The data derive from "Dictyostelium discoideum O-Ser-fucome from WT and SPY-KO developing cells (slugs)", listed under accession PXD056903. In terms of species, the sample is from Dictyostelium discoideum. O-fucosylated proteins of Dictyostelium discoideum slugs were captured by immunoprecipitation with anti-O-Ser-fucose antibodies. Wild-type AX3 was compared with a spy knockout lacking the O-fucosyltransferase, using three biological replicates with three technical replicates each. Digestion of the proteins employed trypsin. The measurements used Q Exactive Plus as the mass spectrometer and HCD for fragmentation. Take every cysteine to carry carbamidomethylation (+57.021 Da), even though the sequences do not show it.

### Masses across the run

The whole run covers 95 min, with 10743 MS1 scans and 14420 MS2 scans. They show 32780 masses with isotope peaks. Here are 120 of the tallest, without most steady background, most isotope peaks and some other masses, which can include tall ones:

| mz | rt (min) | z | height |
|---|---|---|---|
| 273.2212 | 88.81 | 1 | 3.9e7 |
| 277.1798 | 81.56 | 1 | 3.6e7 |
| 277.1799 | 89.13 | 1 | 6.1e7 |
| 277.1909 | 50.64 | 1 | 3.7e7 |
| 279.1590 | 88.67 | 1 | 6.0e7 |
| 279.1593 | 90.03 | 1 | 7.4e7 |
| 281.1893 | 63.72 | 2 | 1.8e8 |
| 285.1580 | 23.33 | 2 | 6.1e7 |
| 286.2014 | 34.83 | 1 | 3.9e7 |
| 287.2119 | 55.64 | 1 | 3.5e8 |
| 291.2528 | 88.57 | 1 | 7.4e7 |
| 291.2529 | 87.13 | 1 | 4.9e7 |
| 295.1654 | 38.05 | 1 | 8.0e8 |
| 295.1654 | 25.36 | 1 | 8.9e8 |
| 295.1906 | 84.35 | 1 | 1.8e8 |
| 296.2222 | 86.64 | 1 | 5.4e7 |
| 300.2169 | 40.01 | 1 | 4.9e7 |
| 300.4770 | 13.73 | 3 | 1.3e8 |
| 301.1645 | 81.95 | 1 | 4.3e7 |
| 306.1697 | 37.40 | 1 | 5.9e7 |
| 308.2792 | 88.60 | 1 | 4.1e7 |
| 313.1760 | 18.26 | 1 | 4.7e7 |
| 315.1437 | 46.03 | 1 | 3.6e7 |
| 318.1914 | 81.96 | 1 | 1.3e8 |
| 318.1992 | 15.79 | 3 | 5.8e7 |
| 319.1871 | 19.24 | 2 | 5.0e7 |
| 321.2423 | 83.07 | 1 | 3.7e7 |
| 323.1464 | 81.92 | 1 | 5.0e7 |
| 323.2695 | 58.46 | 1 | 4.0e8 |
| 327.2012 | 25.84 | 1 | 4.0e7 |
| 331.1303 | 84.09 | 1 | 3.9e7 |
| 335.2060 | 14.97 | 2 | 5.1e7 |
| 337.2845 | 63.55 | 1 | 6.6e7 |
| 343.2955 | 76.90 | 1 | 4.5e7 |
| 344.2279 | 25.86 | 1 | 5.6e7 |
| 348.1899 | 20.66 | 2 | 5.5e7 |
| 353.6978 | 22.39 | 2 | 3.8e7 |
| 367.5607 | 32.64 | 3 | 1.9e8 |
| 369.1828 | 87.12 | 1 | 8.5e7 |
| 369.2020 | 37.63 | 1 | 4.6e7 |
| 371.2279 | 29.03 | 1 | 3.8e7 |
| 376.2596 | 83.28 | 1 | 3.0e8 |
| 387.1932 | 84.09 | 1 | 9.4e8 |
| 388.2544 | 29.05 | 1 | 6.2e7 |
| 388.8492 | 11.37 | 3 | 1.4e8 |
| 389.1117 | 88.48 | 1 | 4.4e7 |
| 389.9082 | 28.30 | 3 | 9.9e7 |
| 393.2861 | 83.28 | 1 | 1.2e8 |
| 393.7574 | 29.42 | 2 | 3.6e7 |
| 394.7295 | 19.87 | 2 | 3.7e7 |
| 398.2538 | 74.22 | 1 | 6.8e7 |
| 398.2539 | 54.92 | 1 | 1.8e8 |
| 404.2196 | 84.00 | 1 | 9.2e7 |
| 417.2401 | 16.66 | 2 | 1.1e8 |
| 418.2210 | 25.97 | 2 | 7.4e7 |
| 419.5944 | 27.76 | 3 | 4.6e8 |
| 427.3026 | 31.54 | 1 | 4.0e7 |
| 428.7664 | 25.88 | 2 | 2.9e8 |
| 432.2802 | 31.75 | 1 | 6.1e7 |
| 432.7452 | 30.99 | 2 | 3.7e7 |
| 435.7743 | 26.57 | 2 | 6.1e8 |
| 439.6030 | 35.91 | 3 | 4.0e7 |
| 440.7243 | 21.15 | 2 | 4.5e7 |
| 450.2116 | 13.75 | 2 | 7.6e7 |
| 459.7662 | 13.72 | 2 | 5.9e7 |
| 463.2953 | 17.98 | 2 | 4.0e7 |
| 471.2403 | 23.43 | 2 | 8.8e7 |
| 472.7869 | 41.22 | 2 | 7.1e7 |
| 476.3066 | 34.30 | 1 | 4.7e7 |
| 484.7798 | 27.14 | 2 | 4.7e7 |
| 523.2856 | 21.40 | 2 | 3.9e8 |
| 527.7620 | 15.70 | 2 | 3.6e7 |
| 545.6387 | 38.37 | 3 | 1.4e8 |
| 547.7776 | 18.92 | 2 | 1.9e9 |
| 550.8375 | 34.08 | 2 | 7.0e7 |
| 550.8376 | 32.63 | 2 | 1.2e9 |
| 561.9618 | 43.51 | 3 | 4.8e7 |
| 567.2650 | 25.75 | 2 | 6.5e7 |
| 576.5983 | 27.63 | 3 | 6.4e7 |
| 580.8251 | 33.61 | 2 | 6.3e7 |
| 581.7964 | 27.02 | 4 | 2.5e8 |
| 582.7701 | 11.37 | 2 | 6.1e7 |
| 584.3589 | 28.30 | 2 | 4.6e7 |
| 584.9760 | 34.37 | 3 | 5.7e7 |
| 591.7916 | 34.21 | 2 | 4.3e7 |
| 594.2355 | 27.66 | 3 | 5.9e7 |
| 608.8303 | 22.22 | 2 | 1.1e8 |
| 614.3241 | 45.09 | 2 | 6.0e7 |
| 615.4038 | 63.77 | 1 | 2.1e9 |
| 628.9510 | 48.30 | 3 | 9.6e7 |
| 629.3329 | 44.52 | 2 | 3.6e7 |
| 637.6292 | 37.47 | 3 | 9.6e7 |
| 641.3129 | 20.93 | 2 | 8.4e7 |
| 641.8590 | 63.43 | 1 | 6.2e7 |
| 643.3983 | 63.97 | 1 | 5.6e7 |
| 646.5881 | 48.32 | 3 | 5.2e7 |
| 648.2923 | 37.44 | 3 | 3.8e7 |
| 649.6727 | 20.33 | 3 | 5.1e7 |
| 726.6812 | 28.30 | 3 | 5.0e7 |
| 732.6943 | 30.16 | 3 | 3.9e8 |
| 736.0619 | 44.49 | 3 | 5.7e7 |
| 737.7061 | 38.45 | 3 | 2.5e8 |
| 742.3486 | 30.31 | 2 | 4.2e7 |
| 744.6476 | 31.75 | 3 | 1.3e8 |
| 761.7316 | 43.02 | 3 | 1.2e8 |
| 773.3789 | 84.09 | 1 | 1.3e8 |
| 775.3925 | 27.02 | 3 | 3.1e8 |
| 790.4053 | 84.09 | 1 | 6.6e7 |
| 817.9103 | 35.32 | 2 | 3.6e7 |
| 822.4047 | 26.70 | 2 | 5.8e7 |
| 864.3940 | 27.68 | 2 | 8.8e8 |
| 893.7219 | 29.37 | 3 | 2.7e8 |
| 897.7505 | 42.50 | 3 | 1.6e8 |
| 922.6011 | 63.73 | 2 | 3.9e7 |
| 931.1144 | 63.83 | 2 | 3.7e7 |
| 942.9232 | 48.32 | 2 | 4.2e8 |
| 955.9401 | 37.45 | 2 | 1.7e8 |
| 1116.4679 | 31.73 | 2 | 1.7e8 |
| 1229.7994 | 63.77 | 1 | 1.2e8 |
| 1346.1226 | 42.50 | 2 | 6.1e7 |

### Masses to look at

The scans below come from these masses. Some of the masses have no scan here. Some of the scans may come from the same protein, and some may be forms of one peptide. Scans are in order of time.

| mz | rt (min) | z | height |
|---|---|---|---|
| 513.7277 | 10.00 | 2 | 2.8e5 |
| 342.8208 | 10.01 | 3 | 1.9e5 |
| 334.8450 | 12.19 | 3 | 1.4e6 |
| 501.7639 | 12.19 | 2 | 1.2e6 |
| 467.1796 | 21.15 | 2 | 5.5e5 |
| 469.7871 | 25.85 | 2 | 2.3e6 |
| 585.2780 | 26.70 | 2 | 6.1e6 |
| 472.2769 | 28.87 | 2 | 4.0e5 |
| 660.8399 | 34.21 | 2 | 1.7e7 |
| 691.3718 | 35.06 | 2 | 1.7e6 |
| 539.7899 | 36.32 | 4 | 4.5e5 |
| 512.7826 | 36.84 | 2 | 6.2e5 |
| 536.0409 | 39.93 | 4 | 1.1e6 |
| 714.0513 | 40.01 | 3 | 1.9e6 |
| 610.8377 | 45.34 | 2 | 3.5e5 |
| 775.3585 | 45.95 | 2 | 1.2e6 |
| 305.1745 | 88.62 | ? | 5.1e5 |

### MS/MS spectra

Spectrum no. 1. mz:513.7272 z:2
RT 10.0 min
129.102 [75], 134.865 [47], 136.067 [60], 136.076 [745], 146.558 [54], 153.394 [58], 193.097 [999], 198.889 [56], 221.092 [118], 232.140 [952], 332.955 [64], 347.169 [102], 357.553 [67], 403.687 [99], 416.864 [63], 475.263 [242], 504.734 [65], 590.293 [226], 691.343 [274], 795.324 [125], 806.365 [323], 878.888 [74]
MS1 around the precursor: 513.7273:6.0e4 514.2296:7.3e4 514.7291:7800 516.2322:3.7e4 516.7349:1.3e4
Shortlist:
1. GYDTDKDGR - 99%
Fragment assignments: 136.076 [imm. Y], 193.097 [a(2)], 221.092 [b(2)], 232.140 [y(2)], 347.169 [y(3)], 403.687 [y(7)++], 475.263 [y(4)], 590.293 [y(5)], 691.343 [y(6)], 795.324 [b(7)], 806.365 [y(7)]

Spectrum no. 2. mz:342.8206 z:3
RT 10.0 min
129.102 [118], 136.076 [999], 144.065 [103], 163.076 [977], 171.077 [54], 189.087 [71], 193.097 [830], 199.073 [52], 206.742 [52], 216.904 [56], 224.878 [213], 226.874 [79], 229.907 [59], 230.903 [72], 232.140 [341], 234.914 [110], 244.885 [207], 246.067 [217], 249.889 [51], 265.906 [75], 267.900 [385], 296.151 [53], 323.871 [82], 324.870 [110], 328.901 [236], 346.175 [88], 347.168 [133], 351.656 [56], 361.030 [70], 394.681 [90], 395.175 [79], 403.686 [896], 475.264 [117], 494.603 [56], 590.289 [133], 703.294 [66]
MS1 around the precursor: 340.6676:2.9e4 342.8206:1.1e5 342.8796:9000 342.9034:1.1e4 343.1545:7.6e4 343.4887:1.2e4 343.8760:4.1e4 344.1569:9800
The same neutral mass as scan 1, at another charge and at about the same time. The peaks in common include scan 1's y(2), y(3), y(4), y(5) and y(7)++.
Shortlist:
1. GYDTDKDGR - 99%
Fragment assignments: 136.076 [imm. Y], 193.097 [a(2)], 232.140 [y(2)], 346.175 [y(6)++], 347.168 [y(3)], 394.681 [y(7)-H2O++], 395.175 [y(7)-NH3++], 403.686 [y(7)++], 475.264 [y(4)], 590.289 [y(5)]

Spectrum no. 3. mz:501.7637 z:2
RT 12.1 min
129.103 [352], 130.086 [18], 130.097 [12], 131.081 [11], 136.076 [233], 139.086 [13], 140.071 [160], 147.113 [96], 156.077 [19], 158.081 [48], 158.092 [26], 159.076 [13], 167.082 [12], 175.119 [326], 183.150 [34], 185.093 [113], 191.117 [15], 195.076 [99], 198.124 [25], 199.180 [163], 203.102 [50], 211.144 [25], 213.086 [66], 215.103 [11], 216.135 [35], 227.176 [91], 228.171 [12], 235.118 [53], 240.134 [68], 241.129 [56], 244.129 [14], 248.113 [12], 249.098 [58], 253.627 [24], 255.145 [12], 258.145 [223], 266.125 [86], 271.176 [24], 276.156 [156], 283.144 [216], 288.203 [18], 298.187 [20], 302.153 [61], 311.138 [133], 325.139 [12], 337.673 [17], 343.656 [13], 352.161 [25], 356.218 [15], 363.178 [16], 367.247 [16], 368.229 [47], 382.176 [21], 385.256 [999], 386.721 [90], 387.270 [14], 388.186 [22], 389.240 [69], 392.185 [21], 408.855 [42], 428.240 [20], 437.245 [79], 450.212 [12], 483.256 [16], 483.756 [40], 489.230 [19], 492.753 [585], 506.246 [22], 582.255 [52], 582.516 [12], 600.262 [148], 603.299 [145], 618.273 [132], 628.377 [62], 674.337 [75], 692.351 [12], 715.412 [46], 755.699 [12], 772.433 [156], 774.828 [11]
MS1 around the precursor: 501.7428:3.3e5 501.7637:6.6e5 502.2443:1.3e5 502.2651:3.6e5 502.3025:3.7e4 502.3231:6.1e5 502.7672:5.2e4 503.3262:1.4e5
Shortlist:
1. ETGSKDPLR - 99%
Fragment assignments: 131.081 [internal-TG-CO], 158.092 [y(1)-NH3], 159.076 [internal-TG], 175.119 [y(1)], 183.150 [internal-PL-CO], 198.124 [internal-SK-H2O], 203.102 [a(2)], 211.144 [internal-PL], 213.086 [b(2)-H2O], 216.135 [internal-SK], 244.129 [internal-KD], 271.176 [y(2)-NH3], 288.203 [y(2)], 367.247 [y(3)-H2O], 368.229 [y(3)-NH3], 385.256 [y(3)], 386.721 [y(7)++], 388.186 [internal-GSKD], 428.240 [y(8)-H2O++], 437.245 [y(8)++], 483.256 [y(4)-NH3], 492.753 [precursor-H2O++], 600.262 [b(6)-H2O], 618.273 [b(6)], 628.377 [y(5)], 715.412 [y(6)], 772.433 [y(7)]

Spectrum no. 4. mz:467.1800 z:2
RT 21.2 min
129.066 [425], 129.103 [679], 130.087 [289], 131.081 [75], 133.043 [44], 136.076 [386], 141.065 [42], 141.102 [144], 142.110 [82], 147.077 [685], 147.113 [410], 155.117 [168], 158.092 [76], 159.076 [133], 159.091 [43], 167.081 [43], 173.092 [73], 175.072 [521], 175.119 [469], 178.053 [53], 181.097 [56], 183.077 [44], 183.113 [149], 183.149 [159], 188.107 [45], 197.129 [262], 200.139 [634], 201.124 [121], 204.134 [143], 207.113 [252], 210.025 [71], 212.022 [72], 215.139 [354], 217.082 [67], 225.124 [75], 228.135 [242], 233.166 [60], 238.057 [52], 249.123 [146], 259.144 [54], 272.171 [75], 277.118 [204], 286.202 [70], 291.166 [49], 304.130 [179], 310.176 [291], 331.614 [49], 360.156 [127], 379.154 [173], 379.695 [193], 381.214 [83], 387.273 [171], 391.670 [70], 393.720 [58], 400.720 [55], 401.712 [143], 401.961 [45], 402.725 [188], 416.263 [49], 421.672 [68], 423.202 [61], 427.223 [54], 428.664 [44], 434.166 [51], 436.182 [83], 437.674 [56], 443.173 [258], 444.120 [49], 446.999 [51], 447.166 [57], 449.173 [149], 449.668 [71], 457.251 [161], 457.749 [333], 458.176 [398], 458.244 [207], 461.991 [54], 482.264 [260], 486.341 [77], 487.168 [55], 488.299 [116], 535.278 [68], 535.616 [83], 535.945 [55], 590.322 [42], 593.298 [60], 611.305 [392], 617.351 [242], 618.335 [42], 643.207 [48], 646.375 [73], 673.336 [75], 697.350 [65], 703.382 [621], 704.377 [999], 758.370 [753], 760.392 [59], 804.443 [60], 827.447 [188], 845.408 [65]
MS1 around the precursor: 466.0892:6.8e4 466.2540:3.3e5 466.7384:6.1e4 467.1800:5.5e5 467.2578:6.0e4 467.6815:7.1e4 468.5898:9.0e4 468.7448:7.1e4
Shortlist: not identified
Several fragments fit a peptide of similar m/z: SSFETAYK, charge 2, m/z 466.72; its peaks: 147.113 [y(1)], 175.072 [b(2)], 310.176 [y(2)], 381.214 [y(3)], 482.264 [y(4)], 611.305 [y(5)], 758.370 [y(6)], 845.408 [y(7)]

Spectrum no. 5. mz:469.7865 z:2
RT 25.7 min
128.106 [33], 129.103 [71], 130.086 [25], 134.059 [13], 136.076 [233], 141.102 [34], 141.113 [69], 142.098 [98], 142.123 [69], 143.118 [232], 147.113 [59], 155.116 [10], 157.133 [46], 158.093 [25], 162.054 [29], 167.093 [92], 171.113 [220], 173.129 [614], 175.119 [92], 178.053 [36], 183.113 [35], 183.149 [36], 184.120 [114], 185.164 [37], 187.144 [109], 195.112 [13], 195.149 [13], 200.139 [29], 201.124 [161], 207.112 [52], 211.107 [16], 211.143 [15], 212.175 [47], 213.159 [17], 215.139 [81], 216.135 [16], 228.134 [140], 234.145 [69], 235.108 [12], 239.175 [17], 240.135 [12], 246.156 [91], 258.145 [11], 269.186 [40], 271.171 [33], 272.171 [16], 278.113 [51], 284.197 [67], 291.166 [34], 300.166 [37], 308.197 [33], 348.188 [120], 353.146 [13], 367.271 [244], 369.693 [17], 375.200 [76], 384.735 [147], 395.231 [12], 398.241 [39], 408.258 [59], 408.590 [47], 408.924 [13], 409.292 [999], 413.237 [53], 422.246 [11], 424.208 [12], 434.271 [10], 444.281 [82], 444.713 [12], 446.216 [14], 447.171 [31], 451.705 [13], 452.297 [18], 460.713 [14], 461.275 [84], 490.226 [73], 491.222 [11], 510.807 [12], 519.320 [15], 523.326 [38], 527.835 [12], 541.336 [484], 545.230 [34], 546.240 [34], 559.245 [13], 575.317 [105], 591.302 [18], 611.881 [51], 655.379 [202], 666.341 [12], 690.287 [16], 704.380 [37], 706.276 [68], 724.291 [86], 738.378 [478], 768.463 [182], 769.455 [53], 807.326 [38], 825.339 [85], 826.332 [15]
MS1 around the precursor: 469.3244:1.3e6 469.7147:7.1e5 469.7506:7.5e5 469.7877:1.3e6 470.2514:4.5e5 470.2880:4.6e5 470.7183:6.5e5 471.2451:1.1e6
Shortlist:
1. AVINPPLSK - 99%
Fragment assignments: 129.103 [y(1)-H2O], 130.086 [y(1)-NH3], 143.118 [a(2)], 147.113 [y(1)], 171.113 [b(2)], 216.135 [y(2)-H2O], 234.145 [y(2)], 271.171 [y(5)++], 284.197 [b(3)], 308.197 [internal-PPL], 384.735 [y(7)++], 395.231 [internal-PPLS], 398.241 [b(4)], 434.271 [y(8)++], 444.281 [y(4)], 461.275 [precursor-NH3++], 523.326 [y(5)-H2O], 541.336 [y(5)], 575.317 [b(6)-NH3], 655.379 [y(6)], 768.463 [y(7)]

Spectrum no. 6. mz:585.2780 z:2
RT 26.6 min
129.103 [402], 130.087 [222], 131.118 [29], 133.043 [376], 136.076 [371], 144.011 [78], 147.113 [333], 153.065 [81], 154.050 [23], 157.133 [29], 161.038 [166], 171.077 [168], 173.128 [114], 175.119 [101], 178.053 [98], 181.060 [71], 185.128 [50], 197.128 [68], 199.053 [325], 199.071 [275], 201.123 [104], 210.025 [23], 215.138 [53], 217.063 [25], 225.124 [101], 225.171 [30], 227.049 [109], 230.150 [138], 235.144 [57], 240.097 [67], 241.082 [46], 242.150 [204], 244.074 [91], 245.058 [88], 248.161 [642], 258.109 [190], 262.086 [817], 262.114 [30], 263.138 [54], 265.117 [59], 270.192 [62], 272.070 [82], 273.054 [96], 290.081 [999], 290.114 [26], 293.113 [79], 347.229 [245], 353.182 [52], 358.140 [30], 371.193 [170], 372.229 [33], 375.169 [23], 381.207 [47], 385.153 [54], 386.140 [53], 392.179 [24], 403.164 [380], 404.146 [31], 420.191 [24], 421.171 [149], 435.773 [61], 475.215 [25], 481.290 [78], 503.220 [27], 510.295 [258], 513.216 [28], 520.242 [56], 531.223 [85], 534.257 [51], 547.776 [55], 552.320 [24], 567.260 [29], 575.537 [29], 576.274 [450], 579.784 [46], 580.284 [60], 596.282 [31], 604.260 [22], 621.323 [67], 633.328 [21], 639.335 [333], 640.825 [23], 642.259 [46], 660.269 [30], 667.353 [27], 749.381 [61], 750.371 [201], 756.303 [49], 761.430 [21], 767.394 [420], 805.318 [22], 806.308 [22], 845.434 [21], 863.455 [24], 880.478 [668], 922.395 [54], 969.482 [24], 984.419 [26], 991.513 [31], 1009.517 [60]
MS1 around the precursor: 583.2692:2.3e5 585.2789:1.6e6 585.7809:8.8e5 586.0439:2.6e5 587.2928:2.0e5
Shortlist:
1. CELQEYVTK - 99%
Fragment assignments: 129.103 [y(1)-H2O], 130.087 [y(1)-NH3], 133.043 [a(1)], 136.076 [imm. Y], 147.113 [y(1)], 173.128 [internal-VT-CO], 201.123 [internal-VT], 230.150 [y(2)-H2O], 235.144 [internal-YV-CO], 240.097 [internal-QE-H2O], 242.150 [internal-LQ], 248.161 [y(2)], 258.109 [internal-QE], 262.086 [a(2)], 263.138 [internal-YV], 265.117 [internal-EY-CO], 272.070 [b(2)-H2O], 290.081 [b(2)], 293.113 [internal-EY], 347.229 [y(3)], 353.182 [internal-ELQ-H2O], 371.193 [internal-ELQ], 375.169 [a(3)], 385.153 [b(3)-H2O], 392.179 [internal-EYV], 403.164 [b(3)], 421.171 [internal-QEY], 510.295 [y(4)], 513.216 [b(4)-H2O], 520.242 [internal-QEYV], 531.223 [b(4)], 534.257 [internal-LQEY], 576.274 [precursor-H2O++], 621.323 [y(5)-H2O], 639.335 [y(5)], 642.259 [b(5)-H2O], 660.269 [b(5)], 749.381 [y(6)-H2O], 750.371 [y(6)-NH3], 767.394 [y(6)], 805.318 [b(6)-H2O], 806.308 [b(6)-NH3], 863.455 [y(7)-NH3], 880.478 [y(7)], 922.395 [b(7)], 991.513 [y(8)-H2O], 1009.517 [y(8)]

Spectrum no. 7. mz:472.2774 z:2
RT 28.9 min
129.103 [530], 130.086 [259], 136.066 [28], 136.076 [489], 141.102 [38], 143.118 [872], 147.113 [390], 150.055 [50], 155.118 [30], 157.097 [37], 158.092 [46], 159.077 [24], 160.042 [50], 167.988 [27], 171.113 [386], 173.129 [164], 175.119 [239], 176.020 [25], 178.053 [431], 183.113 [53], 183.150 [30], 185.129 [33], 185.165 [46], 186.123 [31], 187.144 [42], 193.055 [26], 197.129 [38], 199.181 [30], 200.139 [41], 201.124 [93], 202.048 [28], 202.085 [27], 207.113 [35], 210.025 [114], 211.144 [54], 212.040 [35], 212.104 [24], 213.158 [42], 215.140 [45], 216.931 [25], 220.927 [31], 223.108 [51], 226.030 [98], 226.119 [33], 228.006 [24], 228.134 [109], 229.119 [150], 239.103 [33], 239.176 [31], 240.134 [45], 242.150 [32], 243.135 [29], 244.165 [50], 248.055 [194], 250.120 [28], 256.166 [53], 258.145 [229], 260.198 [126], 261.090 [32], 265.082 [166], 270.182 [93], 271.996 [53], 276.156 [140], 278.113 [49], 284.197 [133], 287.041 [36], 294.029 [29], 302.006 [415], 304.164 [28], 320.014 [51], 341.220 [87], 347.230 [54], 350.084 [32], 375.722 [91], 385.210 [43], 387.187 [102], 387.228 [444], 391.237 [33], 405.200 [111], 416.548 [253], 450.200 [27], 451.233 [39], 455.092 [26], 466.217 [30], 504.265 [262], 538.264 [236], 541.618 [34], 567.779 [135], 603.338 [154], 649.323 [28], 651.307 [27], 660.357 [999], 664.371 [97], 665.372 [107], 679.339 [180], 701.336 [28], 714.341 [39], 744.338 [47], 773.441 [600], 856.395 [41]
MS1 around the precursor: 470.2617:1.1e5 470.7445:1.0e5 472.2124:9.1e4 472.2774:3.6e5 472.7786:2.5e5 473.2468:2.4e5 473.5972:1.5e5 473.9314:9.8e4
Shortlist:
1. GIIGVVEEK - 99%
Fragment assignments: 129.103 [y(1)-H2O], 130.086 [y(1)-NH3], 143.118 [a(2)], 147.113 [y(1)], 157.097 [internal-GV], 171.113 [b(2)], 201.124 [internal-VE-CO], 229.119 [internal-VE], 256.166 [internal-GVV], 258.145 [y(2)-H2O], 270.182 [internal-IGV], 276.156 [y(2)], 284.197 [b(3)], 341.220 [b(4)], 385.210 [internal-GVVE], 387.187 [y(3)-H2O], 387.228 [y(7)++], 405.200 [y(3)], 504.265 [y(4)], 603.338 [y(5)], 660.357 [y(6)], 773.441 [y(7)]

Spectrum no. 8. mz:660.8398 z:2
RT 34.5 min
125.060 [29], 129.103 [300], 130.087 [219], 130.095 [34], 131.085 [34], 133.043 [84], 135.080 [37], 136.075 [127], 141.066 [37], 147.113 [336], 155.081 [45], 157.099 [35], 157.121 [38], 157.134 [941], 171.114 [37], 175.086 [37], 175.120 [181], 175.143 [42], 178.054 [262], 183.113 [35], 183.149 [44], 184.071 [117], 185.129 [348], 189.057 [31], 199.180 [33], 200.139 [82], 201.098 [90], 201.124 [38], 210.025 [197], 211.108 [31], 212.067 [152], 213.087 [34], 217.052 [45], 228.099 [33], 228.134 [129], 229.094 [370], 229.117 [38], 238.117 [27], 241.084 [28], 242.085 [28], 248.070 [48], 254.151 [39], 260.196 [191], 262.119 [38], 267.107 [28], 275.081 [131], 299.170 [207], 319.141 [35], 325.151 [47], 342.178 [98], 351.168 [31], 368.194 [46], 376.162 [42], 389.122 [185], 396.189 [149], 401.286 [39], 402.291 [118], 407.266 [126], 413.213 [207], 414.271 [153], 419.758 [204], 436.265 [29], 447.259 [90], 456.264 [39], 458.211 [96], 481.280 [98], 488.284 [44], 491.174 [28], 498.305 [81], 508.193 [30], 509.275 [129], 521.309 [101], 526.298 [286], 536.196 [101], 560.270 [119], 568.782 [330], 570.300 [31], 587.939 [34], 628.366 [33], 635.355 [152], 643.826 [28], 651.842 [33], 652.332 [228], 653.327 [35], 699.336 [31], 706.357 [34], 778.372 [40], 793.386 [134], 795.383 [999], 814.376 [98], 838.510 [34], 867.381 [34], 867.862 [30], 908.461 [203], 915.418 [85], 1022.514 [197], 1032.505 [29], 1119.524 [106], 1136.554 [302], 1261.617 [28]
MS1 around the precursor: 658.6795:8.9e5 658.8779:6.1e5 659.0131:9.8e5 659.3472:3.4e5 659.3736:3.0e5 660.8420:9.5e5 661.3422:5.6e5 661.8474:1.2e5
Shortlist:
1. AINNICNNFLK - 99%
Fragment assignments: 129.103 [y(1)-H2O], 130.087 [y(1)-NH3], 133.043 [imm. C(cam)], 147.113 [y(1)], 157.134 [a(2)], 185.129 [b(2)], 200.139 [internal-IN-CO], 201.098 [internal-NN-CO], 228.134 [internal-IN], 229.094 [internal-NN], 260.196 [y(2)], 262.119 [internal-NF], 275.081 [internal-CN], 299.170 [b(3)], 342.178 [internal-INN], 376.162 [internal-NNF], 389.122 [internal-CNN], 396.189 [b(4)-NH3], 407.266 [y(3)], 413.213 [b(4)], 498.305 [a(5)], 509.275 [b(5)-NH3], 521.309 [y(4)], 526.298 [b(5)], 536.196 [internal-CNNF], 560.270 [y(9)-NH3++], 568.782 [y(9)++], 635.355 [y(5)], 651.842 [precursor-H2O++], 652.332 [precursor-NH3++], 795.383 [y(6)], 908.461 [y(7)], 1022.514 [y(8)], 1119.524 [y(9)-NH3], 1136.554 [y(9)]

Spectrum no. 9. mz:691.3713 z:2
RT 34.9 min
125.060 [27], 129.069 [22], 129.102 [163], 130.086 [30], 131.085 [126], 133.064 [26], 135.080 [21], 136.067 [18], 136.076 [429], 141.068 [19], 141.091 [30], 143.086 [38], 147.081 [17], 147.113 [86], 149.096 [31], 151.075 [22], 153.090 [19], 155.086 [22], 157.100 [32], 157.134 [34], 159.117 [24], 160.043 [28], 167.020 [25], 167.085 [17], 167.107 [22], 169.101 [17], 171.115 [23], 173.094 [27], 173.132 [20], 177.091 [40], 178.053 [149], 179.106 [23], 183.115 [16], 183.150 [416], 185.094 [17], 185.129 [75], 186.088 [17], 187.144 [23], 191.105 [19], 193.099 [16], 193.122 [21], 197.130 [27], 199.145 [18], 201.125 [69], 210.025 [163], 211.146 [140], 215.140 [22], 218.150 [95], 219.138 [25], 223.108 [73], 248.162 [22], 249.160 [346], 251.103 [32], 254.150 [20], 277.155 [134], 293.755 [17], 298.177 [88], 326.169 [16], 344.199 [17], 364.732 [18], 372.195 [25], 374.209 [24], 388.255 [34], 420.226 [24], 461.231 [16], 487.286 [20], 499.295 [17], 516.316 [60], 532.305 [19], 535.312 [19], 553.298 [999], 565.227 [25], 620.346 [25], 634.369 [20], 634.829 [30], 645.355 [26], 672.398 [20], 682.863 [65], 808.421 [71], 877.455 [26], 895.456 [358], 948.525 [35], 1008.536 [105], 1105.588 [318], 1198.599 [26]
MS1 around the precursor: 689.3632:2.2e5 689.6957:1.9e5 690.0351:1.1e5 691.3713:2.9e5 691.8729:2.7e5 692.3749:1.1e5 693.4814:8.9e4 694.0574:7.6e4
Shortlist:
1. LYPISYEQGLAK - 99%
Fragment assignments: 129.102 [y(1)-H2O], 130.086 [y(1)-NH3], 136.076 [imm. Y], 147.113 [y(1)], 157.134 [internal-LA-CO], 183.150 [internal-PI-CO], 185.129 [internal-LA], 186.088 [internal-QG], 201.125 [y(2)-NH3], 211.146 [internal-PI], 218.150 [y(2)], 223.108 [internal-SY-CO], 249.160 [a(2)], 251.103 [internal-SY], 277.155 [b(2)], 298.177 [internal-PIS], 374.209 [b(3)], 388.255 [y(4)], 487.286 [b(4)], 516.316 [y(5)], 553.298 [y(10)++], 634.829 [y(11)++], 645.355 [y(6)], 682.863 [precursor-NH3++], 808.421 [y(7)], 895.456 [y(8)], 1008.536 [y(9)], 1105.588 [y(10)]

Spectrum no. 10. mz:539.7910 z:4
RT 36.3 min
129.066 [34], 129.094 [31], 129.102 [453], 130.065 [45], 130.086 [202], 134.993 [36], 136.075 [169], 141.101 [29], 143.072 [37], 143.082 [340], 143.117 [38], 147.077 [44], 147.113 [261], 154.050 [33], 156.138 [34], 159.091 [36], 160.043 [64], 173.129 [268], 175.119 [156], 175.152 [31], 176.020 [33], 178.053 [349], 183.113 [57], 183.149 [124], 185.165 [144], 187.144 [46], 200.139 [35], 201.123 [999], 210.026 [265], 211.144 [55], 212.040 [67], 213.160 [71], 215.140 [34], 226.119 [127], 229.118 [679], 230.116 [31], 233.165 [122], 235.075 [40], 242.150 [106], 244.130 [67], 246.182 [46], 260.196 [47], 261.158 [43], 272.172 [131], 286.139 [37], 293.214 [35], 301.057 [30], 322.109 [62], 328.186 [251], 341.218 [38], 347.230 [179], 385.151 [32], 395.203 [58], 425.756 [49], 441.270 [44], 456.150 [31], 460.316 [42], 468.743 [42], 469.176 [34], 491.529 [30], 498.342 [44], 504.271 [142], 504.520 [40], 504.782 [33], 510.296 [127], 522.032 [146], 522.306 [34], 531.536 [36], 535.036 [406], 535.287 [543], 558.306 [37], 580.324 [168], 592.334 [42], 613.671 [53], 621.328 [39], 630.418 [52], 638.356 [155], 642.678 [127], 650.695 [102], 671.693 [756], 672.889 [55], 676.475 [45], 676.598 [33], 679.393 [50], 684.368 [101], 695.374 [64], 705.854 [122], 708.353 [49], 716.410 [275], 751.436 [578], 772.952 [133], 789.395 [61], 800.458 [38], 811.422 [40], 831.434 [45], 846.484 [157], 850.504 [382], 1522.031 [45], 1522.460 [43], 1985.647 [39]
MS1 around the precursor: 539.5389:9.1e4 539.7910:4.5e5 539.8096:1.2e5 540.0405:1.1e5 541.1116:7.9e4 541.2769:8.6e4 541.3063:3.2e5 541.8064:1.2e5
Shortlist:
1. AASSM[Oxidation]FISLDKDKDGIISIK isolated at M+1 - 99%
Fragment assignments: 129.102 [y(1)-H2O], 130.086 [y(1)-NH3], 143.082 [b(2)], 147.113 [y(1)], 230.116 [b(3)], 260.196 [y(2)], 286.139 [internal-DGI], 322.109 [internal-SSM[Oxidation]], 347.230 [y(3)], 460.316 [y(4)], 469.176 [internal-SSM[Oxidation]F], 535.036 [precursor-H2O++++], 535.287 [precursor-NH3++++], 613.671 [y(16)+++], 630.418 [y(6)], 642.678 [y(17)+++], 671.693 [y(18)+++], 672.889 [y(12)++], 695.374 [y(19)+++], 705.854 [b(13)++], 716.410 [y(13)++], 772.952 [y(14)++], 846.484 [y(15)++]

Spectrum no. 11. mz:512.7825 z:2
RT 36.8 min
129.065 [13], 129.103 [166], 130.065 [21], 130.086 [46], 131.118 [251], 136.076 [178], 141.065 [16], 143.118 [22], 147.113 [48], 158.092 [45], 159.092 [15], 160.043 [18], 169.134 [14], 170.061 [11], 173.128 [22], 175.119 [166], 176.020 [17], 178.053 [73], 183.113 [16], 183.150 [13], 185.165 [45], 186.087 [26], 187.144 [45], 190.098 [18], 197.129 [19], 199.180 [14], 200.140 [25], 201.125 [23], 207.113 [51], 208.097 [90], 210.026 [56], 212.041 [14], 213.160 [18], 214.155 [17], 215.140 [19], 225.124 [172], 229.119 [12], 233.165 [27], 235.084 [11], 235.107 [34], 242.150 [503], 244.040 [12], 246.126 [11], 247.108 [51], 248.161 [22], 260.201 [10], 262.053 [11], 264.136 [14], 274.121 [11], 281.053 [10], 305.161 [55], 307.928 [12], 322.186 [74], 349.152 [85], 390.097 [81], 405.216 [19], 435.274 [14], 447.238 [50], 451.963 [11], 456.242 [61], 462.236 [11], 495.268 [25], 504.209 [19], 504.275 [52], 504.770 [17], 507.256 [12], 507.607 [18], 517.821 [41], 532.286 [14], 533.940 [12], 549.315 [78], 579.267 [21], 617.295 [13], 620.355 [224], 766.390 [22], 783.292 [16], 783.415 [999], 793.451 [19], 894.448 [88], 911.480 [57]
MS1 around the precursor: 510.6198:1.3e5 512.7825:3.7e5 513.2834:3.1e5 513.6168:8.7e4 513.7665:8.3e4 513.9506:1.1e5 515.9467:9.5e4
Shortlist:
1. LQYANLFR - 50%
2. LQYANIFR - 50%
Fragment assignments (top candidate): 136.076 [imm. Y], 158.092 [y(1)-NH3], 175.119 [y(1)], 186.087 [internal-AN], 207.113 [internal-YA-CO], 214.155 [a(2)], 225.124 [b(2)-NH3], 235.107 [internal-YA], 242.150 [b(2)], 305.161 [y(2)-NH3], 322.186 [y(2)], 349.152 [internal-YAN], 405.216 [b(3)], 435.274 [y(3)], 456.242 [y(7)++], 462.236 [internal-YANL], 504.275 [precursor-NH3++], 532.286 [y(4)-NH3], 549.315 [y(4)], 620.355 [y(5)], 766.390 [y(6)-NH3], 783.415 [y(6)], 894.448 [y(7)-NH3], 911.480 [y(7)]

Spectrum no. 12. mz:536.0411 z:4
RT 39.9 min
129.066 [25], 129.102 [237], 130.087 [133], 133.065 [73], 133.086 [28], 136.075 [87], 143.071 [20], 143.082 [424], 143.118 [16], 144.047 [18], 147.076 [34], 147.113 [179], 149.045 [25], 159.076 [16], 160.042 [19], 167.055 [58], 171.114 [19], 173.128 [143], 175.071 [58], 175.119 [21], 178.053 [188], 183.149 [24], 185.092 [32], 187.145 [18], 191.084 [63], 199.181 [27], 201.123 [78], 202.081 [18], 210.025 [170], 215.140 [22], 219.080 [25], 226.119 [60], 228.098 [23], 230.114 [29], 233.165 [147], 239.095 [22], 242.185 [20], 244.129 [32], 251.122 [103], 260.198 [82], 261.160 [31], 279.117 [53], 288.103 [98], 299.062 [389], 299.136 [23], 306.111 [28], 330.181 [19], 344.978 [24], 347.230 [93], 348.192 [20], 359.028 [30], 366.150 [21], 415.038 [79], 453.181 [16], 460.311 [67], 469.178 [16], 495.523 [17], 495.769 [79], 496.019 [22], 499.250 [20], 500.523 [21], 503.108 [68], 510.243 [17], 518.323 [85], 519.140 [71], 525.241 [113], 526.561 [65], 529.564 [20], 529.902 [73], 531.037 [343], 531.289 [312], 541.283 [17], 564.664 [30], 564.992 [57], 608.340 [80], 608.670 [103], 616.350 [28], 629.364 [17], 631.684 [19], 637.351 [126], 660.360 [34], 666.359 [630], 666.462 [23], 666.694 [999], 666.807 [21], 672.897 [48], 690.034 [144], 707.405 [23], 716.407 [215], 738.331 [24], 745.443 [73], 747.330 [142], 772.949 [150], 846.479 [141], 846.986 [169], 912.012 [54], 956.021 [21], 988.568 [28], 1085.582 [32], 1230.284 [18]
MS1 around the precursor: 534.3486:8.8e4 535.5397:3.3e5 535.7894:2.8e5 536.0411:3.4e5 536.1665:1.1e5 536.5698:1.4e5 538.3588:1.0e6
Shortlist:
1. AASSMFISLDKDKDGIISIK isolated at M+2 - 99%
Fragment assignments: 129.102 [y(1)-H2O], 130.087 [y(1)-NH3], 143.082 [b(2)], 143.118 [internal-GI-CO], 147.076 [internal-SS-CO], 147.113 [y(1)], 159.076 [internal-AS], 171.114 [internal-GI], 173.128 [internal-IS-CO], 175.071 [internal-SS], 191.084 [internal-SM-CO], 201.123 [internal-IS], 219.080 [internal-SM], 230.114 [b(3)], 233.165 [internal-FI-CO], 242.185 [y(2)-H2O], 244.129 [internal-DK], 251.122 [internal-MF-CO], 260.198 [y(2)], 261.160 [internal-FI], 279.117 [internal-MF], 288.103 [internal-SSM-H2O], 299.136 [b(4)-H2O], 306.111 [internal-SSM], 330.181 [internal-FIS-H2O], 347.230 [y(3)], 348.192 [internal-FIS], 366.150 [internal-SMF], 453.181 [internal-SSMF], 460.311 [y(4)], 531.037 [precursor-H2O++++], 531.289 [precursor-NH3++++], 564.664 [y(15)+++], 608.340 [y(16)+++], 608.670 [y(16)+++ isotope], 616.350 [y(11)++], 637.351 [y(17)+++], 666.359 [y(18)+++], 666.694 [y(18)+++ isotope], 672.897 [y(12)++], 690.034 [y(19)+++], 707.405 [y(13)-H2O++], 716.407 [y(13)++], 745.443 [y(7)], 772.949 [y(14)++], 846.479 [y(15)++], 846.986 [y(15)++ isotope], 912.012 [y(16)++], 988.568 [y(9)]

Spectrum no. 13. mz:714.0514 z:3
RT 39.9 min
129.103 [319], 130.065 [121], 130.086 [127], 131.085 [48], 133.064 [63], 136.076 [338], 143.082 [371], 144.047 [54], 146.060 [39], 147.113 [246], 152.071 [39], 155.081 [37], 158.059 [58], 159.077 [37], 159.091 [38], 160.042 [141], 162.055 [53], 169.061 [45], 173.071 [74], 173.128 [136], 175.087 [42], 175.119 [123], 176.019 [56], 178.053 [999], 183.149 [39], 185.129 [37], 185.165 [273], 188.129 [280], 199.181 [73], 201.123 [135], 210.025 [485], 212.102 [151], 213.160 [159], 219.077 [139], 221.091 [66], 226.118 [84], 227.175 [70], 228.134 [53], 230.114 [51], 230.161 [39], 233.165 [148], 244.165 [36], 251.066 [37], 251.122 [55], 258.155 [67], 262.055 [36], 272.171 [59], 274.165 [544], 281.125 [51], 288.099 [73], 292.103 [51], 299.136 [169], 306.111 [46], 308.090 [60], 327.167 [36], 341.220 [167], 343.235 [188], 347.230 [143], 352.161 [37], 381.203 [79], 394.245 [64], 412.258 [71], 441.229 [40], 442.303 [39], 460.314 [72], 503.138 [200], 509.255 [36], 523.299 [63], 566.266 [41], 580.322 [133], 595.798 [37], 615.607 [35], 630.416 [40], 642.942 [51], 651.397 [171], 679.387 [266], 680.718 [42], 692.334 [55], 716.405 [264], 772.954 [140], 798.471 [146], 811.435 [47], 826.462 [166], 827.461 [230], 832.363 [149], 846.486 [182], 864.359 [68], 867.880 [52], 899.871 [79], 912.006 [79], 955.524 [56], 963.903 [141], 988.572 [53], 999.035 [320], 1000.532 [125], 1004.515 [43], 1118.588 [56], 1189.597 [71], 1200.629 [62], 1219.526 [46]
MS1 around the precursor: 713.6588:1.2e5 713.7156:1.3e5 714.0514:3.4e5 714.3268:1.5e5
Shortlist:
1. AASSMFISLDKDKDGIISIK isolated at M+1 - 99%
Fragment assignments: 129.103 [y(1)-H2O], 130.086 [y(1)-NH3], 143.082 [b(2)], 147.113 [y(1)], 212.102 [b(3)-H2O], 230.114 [b(3)], 299.136 [b(4)-H2O], 306.111 [internal-SSM], 347.230 [y(3)], 442.303 [y(4)-H2O], 460.314 [y(4)], 630.416 [y(6)], 716.405 [y(13)++], 772.954 [y(14)++], 846.486 [y(15)++], 912.006 [y(16)++], 955.524 [y(17)++], 988.572 [y(9)], 999.035 [y(18)++]

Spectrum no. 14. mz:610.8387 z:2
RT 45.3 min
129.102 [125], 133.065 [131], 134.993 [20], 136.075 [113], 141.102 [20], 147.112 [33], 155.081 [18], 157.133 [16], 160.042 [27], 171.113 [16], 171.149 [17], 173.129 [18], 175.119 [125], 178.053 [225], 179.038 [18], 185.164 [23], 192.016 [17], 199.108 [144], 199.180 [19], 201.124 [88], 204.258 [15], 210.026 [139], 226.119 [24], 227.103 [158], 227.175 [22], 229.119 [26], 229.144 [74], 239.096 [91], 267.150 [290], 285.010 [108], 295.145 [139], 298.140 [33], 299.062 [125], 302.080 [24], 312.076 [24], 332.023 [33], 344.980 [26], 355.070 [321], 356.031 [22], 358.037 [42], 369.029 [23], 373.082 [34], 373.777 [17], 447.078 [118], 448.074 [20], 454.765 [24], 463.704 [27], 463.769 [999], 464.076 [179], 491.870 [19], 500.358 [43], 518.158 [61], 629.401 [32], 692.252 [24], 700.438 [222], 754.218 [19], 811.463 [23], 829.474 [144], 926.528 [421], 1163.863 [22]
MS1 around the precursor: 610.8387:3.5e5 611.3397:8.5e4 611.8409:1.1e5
Shortlist:
1. FFPEAELVLR - 95%
Fragment assignments: 175.119 [y(1)], 199.108 [internal-PE-CO], 227.103 [internal-PE], 267.150 [a(2)], 295.145 [b(2)], 298.140 [internal-PEA], 454.765 [y(8)-H2O++], 463.769 [y(8)++], 500.358 [y(4)], 629.401 [y(5)], 700.438 [y(6)], 811.463 [y(7)-H2O], 829.474 [y(7)], 926.528 [y(8)]

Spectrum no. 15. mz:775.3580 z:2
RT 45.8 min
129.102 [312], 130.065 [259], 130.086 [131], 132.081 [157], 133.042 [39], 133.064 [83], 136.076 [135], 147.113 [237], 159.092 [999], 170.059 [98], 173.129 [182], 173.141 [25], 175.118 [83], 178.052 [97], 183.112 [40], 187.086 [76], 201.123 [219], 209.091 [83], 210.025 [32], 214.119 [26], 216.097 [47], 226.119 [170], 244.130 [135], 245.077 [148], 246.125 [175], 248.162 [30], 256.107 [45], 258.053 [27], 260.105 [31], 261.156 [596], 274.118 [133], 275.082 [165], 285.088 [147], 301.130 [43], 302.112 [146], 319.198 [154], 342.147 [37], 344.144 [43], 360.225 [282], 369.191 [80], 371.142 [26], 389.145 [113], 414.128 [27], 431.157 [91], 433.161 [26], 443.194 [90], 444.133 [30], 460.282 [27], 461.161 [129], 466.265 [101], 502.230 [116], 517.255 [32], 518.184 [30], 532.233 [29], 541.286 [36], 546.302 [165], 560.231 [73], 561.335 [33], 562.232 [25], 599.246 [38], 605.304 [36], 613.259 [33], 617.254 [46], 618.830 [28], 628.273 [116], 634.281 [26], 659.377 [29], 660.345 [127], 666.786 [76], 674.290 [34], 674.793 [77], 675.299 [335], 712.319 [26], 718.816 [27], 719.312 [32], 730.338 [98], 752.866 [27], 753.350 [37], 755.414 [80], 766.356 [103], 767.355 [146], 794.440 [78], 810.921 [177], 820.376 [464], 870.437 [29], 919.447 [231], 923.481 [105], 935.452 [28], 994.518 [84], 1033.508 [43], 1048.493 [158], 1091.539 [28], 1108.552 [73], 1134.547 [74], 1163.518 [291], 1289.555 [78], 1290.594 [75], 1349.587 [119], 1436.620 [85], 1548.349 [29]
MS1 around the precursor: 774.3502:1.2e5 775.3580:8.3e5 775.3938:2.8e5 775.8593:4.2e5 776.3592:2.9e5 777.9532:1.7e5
Shortlist:
1. ISWDEVCNWVNK - 99%
Fragment assignments: 129.102 [y(1)-H2O], 130.086 [y(1)-NH3], 133.042 [imm. C(cam)], 147.113 [y(1)], 159.092 [imm. W], 173.129 [a(2)], 183.112 [b(2)-H2O], 201.123 [b(2)], 214.119 [internal-VN], 244.130 [y(2)-NH3], 245.077 [internal-DE], 246.125 [internal-SW-CO], 256.107 [internal-SW-H2O], 260.105 [internal-VC], 261.156 [y(2)], 274.118 [internal-SW], 275.082 [internal-CN], 301.130 [internal-NW], 302.112 [internal-WD], 344.144 [internal-DEV], 360.225 [y(3)], 369.191 [b(3)-H2O], 389.145 [internal-SWD], 431.157 [internal-WDE], 461.161 [internal-CNW], 502.230 [b(4)], 518.184 [internal-SWDE], 546.302 [y(4)], 560.231 [internal-VCNW], 613.259 [b(5)-H2O], 660.345 [y(5)], 666.786 [y(10)-NH3++], 675.299 [y(10)++], 712.319 [b(6)-H2O], 718.816 [y(11)++], 719.312 [y(11)++ isotope], 730.338 [b(6)], 766.356 [precursor-H2O++], 820.376 [y(6)], 919.447 [y(7)], 1048.493 [y(8)], 1163.518 [y(9)], 1289.555 [b(10)], 1349.587 [y(10)], 1436.620 [y(11)]

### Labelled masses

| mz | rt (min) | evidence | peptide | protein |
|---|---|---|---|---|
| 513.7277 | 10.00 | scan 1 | GYDTDKDGR | cbpA |
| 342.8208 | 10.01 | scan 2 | GYDTDKDGR | cbpA |
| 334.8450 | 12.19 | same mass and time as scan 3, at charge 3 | ETGSKDPLR | cbpA |
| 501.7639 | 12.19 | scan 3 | ETGSKDPLR | cbpA |
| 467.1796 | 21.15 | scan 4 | no label | - |
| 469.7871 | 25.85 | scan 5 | AVINPPLSK | rac1A |
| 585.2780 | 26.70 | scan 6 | CELQEYVTK | cbpA |
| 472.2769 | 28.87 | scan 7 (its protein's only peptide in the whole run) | GIIGVVEEK | PHD zinc finger-containing protein (Q54SJ6) (rests on one peptide) |
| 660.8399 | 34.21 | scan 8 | AINNICNNFLK | cbpA |
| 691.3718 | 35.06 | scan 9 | LYPISYEQGLAK | rac1A |
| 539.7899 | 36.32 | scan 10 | AASSM[Oxidation]FISLDKDKDGIISIK isolated at M+1 | cbpA |
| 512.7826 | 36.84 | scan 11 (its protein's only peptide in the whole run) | LQYANLFR (I or L uncertain) | dia2 (rests on one peptide) |
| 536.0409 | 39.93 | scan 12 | AASSMFISLDKDKDGIISIK isolated at M+2 | cbpA |
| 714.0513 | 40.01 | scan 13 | AASSMFISLDKDKDGIISIK isolated at M+1 | cbpA |
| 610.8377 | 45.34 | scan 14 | FFPEAELVLR | odc |
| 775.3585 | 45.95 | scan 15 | ISWDEVCNWVNK | cbpA |
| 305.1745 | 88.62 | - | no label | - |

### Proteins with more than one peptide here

- Scans 1, 2, 3, 6, 8, 10, 12, 13 and 15: 6 peptides of Calcium-binding protein A (cbpA, P42529). These scans cover residues 35-63, 80-111 and 141-149 of its 156 residues.
- Scans 5 and 9: 2 peptides of Rho-related protein rac1A (rac1A, P34144). These scans cover residues 134-145 and 175-183 of its 194 residues.